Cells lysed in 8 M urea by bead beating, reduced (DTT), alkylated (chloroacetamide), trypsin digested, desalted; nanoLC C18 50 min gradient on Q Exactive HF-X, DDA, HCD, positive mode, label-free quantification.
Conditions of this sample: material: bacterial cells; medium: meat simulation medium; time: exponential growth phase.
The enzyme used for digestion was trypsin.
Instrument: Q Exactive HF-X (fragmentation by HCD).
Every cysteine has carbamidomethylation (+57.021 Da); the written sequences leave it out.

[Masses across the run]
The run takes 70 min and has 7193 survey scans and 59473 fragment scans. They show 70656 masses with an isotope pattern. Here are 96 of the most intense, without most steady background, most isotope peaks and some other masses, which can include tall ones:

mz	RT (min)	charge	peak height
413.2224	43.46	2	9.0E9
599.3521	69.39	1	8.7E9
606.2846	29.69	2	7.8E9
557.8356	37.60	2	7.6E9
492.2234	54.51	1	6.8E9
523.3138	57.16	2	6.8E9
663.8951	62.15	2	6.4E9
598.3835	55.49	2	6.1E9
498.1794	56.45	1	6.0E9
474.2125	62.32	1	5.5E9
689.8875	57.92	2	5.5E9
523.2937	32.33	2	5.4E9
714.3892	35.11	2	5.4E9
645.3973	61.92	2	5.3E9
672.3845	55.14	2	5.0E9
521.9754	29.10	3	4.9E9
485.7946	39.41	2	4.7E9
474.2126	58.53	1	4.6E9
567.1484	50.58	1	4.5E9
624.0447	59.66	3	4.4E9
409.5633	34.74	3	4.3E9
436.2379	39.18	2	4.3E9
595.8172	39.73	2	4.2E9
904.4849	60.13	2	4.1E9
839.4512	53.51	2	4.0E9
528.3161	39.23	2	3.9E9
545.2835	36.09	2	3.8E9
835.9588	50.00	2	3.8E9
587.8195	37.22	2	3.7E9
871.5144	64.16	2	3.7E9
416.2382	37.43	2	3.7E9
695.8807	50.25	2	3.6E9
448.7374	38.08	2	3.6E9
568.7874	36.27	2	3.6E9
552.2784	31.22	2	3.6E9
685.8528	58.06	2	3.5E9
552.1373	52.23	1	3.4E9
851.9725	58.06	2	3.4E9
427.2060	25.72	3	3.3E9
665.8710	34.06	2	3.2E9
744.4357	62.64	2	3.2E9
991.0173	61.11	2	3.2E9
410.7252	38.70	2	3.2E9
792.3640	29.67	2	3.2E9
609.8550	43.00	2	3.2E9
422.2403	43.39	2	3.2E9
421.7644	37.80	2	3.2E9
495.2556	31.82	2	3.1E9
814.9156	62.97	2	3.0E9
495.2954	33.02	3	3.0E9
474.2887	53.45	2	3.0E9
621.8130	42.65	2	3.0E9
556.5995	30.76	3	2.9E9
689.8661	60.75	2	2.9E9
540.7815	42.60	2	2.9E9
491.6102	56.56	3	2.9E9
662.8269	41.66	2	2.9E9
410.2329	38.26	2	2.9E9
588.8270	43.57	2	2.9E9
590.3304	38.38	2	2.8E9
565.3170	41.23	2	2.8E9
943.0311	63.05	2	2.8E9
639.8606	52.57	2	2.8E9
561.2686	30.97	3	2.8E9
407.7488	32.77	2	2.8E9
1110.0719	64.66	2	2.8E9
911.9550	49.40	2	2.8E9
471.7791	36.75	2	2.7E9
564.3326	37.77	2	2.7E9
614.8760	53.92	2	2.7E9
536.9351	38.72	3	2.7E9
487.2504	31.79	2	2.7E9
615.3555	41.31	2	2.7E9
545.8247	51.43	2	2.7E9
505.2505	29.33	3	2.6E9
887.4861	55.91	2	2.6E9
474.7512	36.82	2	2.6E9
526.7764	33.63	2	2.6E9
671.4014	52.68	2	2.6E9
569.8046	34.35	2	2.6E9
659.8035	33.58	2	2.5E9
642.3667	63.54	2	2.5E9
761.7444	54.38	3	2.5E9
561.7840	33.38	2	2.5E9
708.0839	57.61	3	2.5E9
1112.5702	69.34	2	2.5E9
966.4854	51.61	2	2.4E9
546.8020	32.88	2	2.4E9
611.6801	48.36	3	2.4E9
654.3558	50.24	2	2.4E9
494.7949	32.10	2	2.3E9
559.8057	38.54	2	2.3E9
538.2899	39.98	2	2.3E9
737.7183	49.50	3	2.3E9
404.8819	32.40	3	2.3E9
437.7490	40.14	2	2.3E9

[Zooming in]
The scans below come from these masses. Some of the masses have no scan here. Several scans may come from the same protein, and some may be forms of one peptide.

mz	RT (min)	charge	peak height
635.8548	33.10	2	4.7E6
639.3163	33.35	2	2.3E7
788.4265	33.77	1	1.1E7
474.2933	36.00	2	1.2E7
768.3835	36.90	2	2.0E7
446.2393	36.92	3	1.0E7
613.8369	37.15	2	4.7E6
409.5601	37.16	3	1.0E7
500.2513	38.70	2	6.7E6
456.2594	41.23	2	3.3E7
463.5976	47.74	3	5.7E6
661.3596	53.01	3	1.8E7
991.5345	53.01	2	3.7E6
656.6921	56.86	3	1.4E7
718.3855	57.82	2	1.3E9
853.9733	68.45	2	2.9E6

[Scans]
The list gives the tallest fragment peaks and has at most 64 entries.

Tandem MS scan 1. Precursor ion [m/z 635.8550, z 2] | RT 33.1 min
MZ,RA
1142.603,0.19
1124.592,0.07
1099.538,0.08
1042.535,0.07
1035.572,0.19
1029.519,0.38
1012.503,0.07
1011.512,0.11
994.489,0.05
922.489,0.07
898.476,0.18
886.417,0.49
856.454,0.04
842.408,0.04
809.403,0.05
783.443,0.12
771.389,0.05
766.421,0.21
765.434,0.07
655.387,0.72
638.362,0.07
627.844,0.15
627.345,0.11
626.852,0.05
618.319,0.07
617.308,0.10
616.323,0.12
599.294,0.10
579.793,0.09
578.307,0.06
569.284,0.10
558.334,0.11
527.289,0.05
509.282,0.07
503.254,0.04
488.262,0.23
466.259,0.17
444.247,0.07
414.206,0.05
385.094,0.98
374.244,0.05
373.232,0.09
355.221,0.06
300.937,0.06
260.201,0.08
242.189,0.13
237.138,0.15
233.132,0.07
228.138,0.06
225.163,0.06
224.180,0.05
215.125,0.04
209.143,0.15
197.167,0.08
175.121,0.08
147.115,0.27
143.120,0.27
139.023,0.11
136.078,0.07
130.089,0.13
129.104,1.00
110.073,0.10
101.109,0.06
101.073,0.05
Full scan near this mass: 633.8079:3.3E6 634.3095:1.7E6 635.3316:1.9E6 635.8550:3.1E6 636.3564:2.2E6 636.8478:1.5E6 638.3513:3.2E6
What each peak is: y1-H2O at 129.104, y6 at 655.387, y9 at 1029.519, y1 at 147.115, b4 at 488.262, y7-NH3 at 766.421, y10 at 1142.603, y8 at 898.476, precursor-NH3++ isotope at 627.844, y1-NH3 at 130.089, b2 at 242.189, b5 at 616.323, y7 at 783.443, b9 at 1011.512, precursor-NH3++ at 627.345, y5 at 558.334, b5-NH3 at 599.294, b3 at 373.232, y2 at 260.201, PPSNL internal at 509.282, b10 at 1124.592, y7-H2O at 765.434, y4-NH3 at 444.247, y6-NH3 at 638.362, b3-H2O at 355.221, b2-NH3 at 225.163, a1 at 101.109, y3 at 374.244, b9-NH3 at 994.489, precursor-H2O++ at 626.852, b2-H2O at 224.180, Q immonium at 101.073
Rank 1: KLMDQPPSNLK (0.99)
Source protein: Glycosyltransferase (CKN69_08010, A0A7Z8CYM3)

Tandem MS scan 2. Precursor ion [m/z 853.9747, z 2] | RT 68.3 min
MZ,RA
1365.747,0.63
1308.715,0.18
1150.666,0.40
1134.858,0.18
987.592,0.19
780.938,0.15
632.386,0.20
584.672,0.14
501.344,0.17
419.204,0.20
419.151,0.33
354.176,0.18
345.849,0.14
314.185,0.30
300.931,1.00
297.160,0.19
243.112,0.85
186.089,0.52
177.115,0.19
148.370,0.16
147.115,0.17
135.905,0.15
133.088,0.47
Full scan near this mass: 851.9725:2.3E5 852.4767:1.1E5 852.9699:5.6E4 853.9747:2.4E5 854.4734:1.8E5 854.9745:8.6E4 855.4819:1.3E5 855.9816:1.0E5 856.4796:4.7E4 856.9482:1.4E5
What each peak is: b3 at 243.112, y12 at 1365.747, b2 at 186.089, y9 at 1150.666, y5 at 632.386, y8 at 987.592, y11 at 1308.715, y4 at 501.344, y1 at 147.115
Rank 1: GQGVGSAYLELMQLLK (0.99)
Source protein: Glycosyltransferase (CKN69_08010, A0A7Z8CYM3)

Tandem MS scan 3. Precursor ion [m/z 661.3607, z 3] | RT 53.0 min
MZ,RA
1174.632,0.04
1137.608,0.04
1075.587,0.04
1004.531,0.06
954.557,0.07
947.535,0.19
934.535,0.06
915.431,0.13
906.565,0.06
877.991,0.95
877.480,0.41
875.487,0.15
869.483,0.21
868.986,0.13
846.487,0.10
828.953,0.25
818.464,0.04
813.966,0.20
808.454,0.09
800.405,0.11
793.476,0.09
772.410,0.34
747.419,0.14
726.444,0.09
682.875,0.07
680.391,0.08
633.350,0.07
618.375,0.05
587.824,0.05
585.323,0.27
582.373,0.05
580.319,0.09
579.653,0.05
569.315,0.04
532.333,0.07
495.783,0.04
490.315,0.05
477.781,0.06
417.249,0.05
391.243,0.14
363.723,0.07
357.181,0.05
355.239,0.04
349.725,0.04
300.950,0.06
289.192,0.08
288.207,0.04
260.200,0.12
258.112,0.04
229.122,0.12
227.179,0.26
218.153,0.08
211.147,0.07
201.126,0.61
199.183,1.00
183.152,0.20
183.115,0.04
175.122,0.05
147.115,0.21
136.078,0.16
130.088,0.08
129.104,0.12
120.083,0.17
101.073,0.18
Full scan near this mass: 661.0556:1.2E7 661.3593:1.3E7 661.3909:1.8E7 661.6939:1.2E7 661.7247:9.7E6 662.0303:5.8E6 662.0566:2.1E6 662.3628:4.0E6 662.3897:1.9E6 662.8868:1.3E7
What each peak is: a2 at 201.126, y15++ at 877.480, y13++ at 772.410, y15+++ at 585.323, y14++ at 828.953, y1 at 147.115, Q immonium at 101.073, Y immonium at 136.078, y8 at 915.431, y1-H2O at 129.104, b2 at 229.122, y7 at 800.405, PLYRPV internal at 726.444, y5 at 580.319, y3 at 289.192, y2 at 218.153, y1-NH3 at 130.088, b8 at 954.557, b8++ at 477.781, y4 at 417.249
Rank 1: DLPLYRPVIDGYYQAAK (0.99)
Source protein: Glycosyltransferase (CKN69_08010, A0A7Z8CYM3)
Looks chimeric with: LIQARPNIQTVEQVMLK/3 at m/z 661.05, with b2 at 227.179, y2 at 260.200, b3 at 355.239, y3 at 391.243, y4 at 490.315, y5 at 618.375, y6 at 747.419, b7 at 793.476, y7 at 846.487, b8 at 906.565, y8 at 947.535

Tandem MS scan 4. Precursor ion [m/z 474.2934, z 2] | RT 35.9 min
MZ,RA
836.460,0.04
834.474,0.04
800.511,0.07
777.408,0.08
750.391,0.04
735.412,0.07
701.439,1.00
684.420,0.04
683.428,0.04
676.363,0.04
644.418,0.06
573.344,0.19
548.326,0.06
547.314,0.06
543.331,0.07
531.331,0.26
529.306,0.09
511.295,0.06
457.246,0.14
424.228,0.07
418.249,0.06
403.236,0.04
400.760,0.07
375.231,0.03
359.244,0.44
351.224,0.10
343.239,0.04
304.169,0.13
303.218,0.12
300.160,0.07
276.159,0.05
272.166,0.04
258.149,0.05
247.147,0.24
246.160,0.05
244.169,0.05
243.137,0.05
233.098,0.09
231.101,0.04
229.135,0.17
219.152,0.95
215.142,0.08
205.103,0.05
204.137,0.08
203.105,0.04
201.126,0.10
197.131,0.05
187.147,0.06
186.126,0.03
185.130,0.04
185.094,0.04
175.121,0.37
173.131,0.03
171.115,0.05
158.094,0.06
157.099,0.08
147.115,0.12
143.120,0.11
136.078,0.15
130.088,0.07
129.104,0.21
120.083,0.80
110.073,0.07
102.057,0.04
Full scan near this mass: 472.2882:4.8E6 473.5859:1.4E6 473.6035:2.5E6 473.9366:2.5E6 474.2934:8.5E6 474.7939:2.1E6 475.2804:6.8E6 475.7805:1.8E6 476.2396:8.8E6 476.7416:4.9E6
What each peak is: y6 at 701.439, a2 at 219.152, F immonium at 120.083, y4 at 531.331, b2 at 247.147, y1-H2O at 129.104, b2-H2O at 229.135, b3 at 304.169, y1 at 147.115, y2 at 303.218, GI-CO internal at 143.120, y6++ at 351.224, VG internal at 157.099, y7++ at 400.760, y7 at 800.511, y1-NH3 at 130.088, y3 at 418.249, y5 at 644.418, GI internal at 171.115, y6-H2O at 683.428
Rank 1: FVGIIDRK (0.99)
Source protein: Glycosyltransferase (CKN69_08010, A0A7Z8CYM3)
Looks chimeric with: KAIDTITETAVEK/3 at m/z 473.60, with y2 at 276.159, y3 at 375.231, b5 at 529.306, y5 at 547.314, y6 at 676.363, y7 at 777.408

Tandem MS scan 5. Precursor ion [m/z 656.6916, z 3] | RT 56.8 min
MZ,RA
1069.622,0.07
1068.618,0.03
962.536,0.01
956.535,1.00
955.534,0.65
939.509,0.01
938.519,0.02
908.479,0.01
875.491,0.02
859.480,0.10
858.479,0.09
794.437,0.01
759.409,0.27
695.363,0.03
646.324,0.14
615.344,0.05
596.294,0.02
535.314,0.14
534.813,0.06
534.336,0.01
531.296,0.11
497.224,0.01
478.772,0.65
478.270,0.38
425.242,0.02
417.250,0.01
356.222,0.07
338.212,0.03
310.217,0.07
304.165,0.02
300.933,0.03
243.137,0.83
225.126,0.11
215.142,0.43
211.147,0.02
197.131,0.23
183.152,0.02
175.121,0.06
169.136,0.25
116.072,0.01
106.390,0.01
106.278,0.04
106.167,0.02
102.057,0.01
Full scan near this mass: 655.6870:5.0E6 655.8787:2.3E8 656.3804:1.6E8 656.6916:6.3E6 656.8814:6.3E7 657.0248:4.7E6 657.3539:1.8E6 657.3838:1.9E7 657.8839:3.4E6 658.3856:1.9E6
What each peak is: y7-NH3 isotope at 859.480, y7-NH3 at 858.479, y5 at 615.344, b6 at 695.363, b5 at 596.294, b8 at 908.479, b4 at 497.224, E immonium at 102.057, b7 at 794.437, y8 at 962.536
Rank 1: MDHLVVVNPSFIPELEK picked at isotope +1 (0.90)
Source protein: Glycosyltransferase (CKN69_08010, A0A7Z8CYM3)

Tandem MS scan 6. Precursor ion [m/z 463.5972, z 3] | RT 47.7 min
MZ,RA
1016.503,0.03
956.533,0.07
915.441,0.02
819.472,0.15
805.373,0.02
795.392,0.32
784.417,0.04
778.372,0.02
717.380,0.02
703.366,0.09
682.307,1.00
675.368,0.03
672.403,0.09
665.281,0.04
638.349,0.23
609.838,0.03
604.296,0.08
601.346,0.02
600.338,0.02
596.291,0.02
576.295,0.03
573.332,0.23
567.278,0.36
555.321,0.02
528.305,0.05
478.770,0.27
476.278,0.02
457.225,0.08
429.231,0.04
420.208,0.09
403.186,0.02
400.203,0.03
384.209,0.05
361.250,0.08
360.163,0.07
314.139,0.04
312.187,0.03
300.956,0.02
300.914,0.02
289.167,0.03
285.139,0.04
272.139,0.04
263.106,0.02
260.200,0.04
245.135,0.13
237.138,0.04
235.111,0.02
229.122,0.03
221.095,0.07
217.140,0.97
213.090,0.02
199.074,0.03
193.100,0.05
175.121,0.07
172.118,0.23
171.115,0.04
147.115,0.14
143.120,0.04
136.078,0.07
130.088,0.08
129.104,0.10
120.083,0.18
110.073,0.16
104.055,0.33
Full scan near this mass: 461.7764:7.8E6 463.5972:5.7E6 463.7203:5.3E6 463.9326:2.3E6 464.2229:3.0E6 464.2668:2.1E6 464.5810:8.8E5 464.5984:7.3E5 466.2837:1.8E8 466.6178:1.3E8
What each peak is: y8++ at 478.770, y11++ at 638.349, y5 at 573.332, F immonium at 120.083, H immonium at 110.073, y7 at 819.472, y1 at 147.115, y1-H2O at 129.104, y6 at 672.403, y3 at 361.250, y1-NH3 at 130.088, GYVH internal at 457.225, Y immonium at 136.078, y8 at 956.533, y9++ at 528.305, VHF internal at 384.209, b2 at 171.115, PDT internal at 314.139, a2 at 143.120, y2 at 260.200, YVH internal at 400.203, y10++ at 609.838, y5-H2O at 555.321, b6 at 717.380, y4 at 476.278
Rank 1: IGYVHFVPDTLK (0.99)
Source protein: Glycosyltransferase (CKN69_08010, A0A7Z8CYM3)
Looks chimeric with: MLDFMNR/2 at m/z 463.72, with y1 at 175.121, b2 at 245.135, y2 at 289.167, b3 at 360.163, y3 at 420.208, y4 at 567.278, y5 at 682.307, y6 at 795.392

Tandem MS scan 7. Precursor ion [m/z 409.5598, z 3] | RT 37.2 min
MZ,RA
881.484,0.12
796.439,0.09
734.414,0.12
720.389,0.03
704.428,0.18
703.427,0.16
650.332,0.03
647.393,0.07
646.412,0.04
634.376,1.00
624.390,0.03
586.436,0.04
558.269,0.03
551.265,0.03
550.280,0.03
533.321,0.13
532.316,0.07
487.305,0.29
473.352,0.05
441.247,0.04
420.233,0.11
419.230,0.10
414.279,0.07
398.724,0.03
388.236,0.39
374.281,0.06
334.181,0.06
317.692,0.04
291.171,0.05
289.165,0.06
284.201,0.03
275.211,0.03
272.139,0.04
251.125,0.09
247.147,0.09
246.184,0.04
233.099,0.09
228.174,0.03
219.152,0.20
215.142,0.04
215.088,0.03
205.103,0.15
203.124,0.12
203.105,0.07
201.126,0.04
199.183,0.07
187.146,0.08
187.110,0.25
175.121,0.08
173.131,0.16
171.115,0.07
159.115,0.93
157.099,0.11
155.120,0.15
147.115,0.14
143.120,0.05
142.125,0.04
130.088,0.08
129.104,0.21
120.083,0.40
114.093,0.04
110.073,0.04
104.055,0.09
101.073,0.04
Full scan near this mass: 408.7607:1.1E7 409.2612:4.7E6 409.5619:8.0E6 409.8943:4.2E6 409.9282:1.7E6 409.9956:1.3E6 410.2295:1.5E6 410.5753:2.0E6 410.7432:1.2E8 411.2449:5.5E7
What each peak is: F immonium at 120.083, y1-H2O at 129.104, y1 at 147.115, y7 at 734.414, y8 at 881.484, M immonium at 104.055, y1-NH3 at 130.088, a2 at 187.146, y3 at 374.281, b2 at 215.142, y2 at 246.184, y8++ at 441.247, y2-H2O at 228.174
Rank 1: ITMFSSADKVK (0.99)
Source protein: Glycosyltransferase (CKN69_08010, A0A7Z8CYM3)
Looks chimeric with: IGIIGASGK/2 at m/z 408.26, with b2 at 171.115, b3 at 284.201, y3 at 291.171, y5 at 419.230, y6 at 532.316

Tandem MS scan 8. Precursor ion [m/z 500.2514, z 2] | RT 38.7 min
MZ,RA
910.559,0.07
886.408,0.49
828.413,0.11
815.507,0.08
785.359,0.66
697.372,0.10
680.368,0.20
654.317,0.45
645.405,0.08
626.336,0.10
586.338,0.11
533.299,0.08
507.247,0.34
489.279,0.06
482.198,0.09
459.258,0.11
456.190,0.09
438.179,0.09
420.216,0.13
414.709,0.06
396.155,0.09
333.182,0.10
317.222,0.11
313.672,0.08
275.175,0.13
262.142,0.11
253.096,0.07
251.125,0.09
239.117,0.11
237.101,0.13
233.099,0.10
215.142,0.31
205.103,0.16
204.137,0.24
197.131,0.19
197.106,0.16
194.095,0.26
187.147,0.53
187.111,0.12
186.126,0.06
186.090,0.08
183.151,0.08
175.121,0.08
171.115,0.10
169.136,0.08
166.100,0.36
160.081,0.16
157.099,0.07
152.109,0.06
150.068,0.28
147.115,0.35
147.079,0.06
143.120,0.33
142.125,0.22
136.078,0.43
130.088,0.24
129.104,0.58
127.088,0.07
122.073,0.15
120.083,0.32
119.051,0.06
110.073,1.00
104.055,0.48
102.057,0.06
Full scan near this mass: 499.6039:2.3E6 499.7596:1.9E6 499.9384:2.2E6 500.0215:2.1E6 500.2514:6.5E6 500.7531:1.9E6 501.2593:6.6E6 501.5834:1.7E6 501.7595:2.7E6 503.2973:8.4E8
Compared with scan 7, the neutral mass is about 227.17 Da lighter. Recurring here: scan 7's b2 and y1. Shifted by that mass: scan 7's y7 to 507.247 (y5 here), y8 to 654.317 (y6 here).
What each peak is: y7 at 785.359, y1-H2O at 129.104, a2 at 187.147, y8 at 886.408, M immonium at 104.055, y6 at 654.317, y1 at 147.115, y5 at 507.247, F immonium at 120.083, b2 at 215.142, y1-NH3 at 130.088, b2-H2O at 197.131, y4 at 420.216, y2 at 262.142, y3 at 333.182
Rank 1: ITMFSSADK (0.99)
Source protein: Glycosyltransferase (CKN69_08010, A0A7Z8CYM3)

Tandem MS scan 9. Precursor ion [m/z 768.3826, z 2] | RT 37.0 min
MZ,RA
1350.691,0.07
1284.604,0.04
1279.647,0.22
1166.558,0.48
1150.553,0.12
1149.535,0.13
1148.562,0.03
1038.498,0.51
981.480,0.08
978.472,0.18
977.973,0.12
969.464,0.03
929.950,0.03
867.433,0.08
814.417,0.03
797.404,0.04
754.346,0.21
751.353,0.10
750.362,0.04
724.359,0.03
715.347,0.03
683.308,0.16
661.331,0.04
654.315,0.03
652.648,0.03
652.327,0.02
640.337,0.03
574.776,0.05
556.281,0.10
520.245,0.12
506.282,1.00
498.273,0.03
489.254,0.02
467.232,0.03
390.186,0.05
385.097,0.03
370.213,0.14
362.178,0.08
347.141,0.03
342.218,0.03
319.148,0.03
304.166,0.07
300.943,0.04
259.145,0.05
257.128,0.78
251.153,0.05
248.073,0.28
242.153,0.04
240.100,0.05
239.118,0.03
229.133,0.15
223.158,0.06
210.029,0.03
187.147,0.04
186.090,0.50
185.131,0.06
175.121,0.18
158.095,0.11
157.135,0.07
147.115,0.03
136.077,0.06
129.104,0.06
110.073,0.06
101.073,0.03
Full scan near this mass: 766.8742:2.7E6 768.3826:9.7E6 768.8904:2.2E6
What each peak is: b3 at 257.128, y9 at 1038.498, b2 at 186.090, y10 at 1166.558, y11 at 1279.647, y6 at 754.346, y1 at 175.121, y5 at 683.308, a3 at 229.133, b4 at 370.213, y10-NH3 at 1149.535, y4 at 520.245, a2 at 158.095, y8 at 981.480, y7 at 867.433, y12 at 1350.691, AI-CO internal at 157.135, y2 at 304.166, Y immonium at 136.077, AI internal at 185.131, b3-NH3 at 240.100, y10-H2O++ at 574.776, IQ internal at 242.153, b5 at 498.273, a4 at 342.218, b3-H2O at 239.118, Q immonium at 101.073
Rank 1: NAAIQGNLAYSEER (0.90)
Source protein: Glycosyltransferase (CKN69_08010, A0A7Z8CYM3)

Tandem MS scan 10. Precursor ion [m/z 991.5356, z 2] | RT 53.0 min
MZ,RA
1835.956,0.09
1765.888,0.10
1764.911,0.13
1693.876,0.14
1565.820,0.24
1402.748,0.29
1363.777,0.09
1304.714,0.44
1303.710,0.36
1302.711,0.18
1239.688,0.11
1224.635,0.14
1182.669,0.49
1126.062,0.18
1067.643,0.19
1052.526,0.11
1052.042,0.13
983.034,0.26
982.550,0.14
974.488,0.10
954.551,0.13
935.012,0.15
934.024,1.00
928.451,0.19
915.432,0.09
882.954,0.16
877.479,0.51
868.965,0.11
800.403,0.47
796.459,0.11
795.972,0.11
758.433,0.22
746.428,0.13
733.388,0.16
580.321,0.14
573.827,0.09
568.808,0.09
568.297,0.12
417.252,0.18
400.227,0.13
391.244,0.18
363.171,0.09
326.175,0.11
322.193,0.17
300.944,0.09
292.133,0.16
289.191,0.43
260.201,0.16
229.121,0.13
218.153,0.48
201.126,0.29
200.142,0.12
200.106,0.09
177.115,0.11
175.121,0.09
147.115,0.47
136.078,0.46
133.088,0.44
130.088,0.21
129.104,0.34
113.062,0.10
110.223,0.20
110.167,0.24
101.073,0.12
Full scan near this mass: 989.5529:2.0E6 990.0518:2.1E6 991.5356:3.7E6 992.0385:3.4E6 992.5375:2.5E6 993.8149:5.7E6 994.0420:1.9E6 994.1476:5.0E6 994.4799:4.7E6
The same neutral mass as scan 3, in a different charge state and at about the same time. The peaks in common include that scan's y1, y2, y3, y4, y5, y7, y8 and y15++.
What each peak is: y16++ at 934.024, y15++ at 877.479, b10 at 1182.669, y2 at 218.153, y7 at 800.403, y1 at 147.115, Y immonium at 136.078, y3 at 289.191, y1-H2O at 129.104, b12 at 1402.748, a2 at 201.126, precursor-NH3++ at 983.034, b13 at 1565.820, b6 at 758.433, y1-NH3 at 130.088, b9 at 1067.643, y4 at 417.252, YQ internal at 292.133, b15++ at 882.954, b14 at 1693.876, y5 at 580.321, y11 at 1224.635, b2 at 229.121, b15 at 1764.911, y4-NH3 at 400.227, b8 at 954.551, Q immonium at 101.073, y2-H2O at 200.142, b11 at 1239.688, b3 at 326.175, y15-NH3++ at 868.965, YQA internal at 363.171, y8 at 915.432, QA internal at 200.106, b16 at 1835.956
Rank 1: DLPLYRPVIDGYYQAAK (0.99)
Source protein: Glycosyltransferase (CKN69_08010, A0A7Z8CYM3)

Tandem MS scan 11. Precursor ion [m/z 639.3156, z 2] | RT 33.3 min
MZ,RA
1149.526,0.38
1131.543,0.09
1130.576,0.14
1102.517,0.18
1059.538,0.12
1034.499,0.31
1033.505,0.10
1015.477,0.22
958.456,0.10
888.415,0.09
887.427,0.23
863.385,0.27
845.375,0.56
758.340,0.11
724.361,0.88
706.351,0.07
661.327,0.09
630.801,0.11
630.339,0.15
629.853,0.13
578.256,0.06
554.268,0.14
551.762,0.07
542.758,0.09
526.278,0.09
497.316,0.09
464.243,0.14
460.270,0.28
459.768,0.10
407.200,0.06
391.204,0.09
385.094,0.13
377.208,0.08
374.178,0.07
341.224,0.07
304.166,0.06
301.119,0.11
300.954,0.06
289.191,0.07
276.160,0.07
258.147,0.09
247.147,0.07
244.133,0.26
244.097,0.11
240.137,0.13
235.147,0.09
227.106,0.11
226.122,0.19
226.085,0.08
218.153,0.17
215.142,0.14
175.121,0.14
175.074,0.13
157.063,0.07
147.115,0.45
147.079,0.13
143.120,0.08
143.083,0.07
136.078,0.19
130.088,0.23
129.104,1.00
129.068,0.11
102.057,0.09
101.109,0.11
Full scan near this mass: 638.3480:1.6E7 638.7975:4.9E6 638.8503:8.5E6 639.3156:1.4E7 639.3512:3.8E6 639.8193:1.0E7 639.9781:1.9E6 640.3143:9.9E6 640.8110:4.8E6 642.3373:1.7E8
What each peak is: y1-H2O at 129.104, y6 at 724.361, y1 at 147.115, y9 at 1149.526, y8 at 1034.499, b2 at 244.133, y1-NH3 at 130.088, y7 at 887.427, Y immonium at 136.078, b2-H2O at 226.122, y4 at 464.243, b4 at 554.268, precursor-NH3++ at 630.801, b2-NH3 at 227.106, a1 at 101.109, E immonium at 102.057, y2-H2O at 258.147, b3 at 391.204, y3 at 377.208, y2 at 276.160, b3-NH3 at 374.178, y6-H2O at 706.351, PYSTE internal at 578.256
Rank 1: KDFYPYSTEK (0.99)
Source protein: Glycosyltransferase (CKN69_08010, A0A7Z8CYM3)

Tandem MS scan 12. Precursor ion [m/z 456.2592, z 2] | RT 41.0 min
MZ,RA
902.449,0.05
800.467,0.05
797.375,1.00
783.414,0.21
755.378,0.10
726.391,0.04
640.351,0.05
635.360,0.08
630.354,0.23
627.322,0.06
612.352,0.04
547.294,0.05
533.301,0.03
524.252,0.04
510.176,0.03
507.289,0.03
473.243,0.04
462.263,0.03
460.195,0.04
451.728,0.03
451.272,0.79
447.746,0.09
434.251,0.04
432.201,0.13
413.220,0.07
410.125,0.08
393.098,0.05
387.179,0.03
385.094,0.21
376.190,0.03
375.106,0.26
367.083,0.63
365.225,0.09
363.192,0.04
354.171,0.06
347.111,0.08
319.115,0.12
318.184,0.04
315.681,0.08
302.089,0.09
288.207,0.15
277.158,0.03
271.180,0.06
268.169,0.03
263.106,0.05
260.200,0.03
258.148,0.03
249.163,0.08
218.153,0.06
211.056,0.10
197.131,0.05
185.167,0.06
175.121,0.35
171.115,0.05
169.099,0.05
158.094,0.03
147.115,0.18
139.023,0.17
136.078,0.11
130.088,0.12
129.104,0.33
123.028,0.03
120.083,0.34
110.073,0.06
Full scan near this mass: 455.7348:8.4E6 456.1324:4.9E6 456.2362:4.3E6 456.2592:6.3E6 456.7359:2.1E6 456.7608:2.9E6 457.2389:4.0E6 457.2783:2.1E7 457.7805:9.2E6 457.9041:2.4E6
What each peak is: F immonium at 120.083, y1-H2O at 129.104, y7 at 783.414, y1 at 147.115, y1-NH3 at 130.088, y3 at 365.225, precursor-NH3++ at 447.746, y2 at 218.153, y5 at 627.322, b2-NH3 at 169.099, b5 at 547.294, y6 at 726.391, b3-NH3 at 268.169
Rank 1: KGVFDFAK (0.99)
Source protein: Glycosyltransferase (CKN69_08010, A0A7Z8CYM3)

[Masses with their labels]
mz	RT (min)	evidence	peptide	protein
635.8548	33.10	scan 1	KLMDQPPSNLK	Glycosyltransferase (A0A7Z8CYM3)
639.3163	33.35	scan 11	KDFYPYSTEK	Glycosyltransferase (A0A7Z8CYM3)
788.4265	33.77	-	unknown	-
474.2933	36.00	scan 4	FVGIIDRK	Glycosyltransferase (A0A7Z8CYM3)
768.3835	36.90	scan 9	NAAIQGNLAYSEER	Glycosyltransferase (A0A7Z8CYM3)
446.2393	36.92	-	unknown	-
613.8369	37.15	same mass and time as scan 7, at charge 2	ITMFSSADKVK	Glycosyltransferase (A0A7Z8CYM3)
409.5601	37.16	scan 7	ITMFSSADKVK	Glycosyltransferase (A0A7Z8CYM3)
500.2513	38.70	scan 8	ITMFSSADK	Glycosyltransferase (A0A7Z8CYM3)
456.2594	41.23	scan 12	KGVFDFAK	Glycosyltransferase (A0A7Z8CYM3)
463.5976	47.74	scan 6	IGYVHFVPDTLK	Glycosyltransferase (A0A7Z8CYM3)
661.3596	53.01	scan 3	DLPLYRPVIDGYYQAAK	Glycosyltransferase (A0A7Z8CYM3)
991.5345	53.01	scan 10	DLPLYRPVIDGYYQAAK	Glycosyltransferase (A0A7Z8CYM3)
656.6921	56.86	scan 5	MDHLVVVNPSFIPELEK picked at isotope +1	Glycosyltransferase (A0A7Z8CYM3)
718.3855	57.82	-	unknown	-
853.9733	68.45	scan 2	GQGVGSAYLELMQLLK	Glycosyltransferase (A0A7Z8CYM3)

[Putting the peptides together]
- Scans 1, 2, 3, 4, 5, 6, 7, 8, 9, 10, 11 and 12: 11 peptides of Glycosyltransferase (CKN69_08010, A0A7Z8CYM3). These scans cover residues 4-30, 73-84, 108-124, 142-151, 178-185, 215-233, 272-288 and 312-325 of its 350 residues.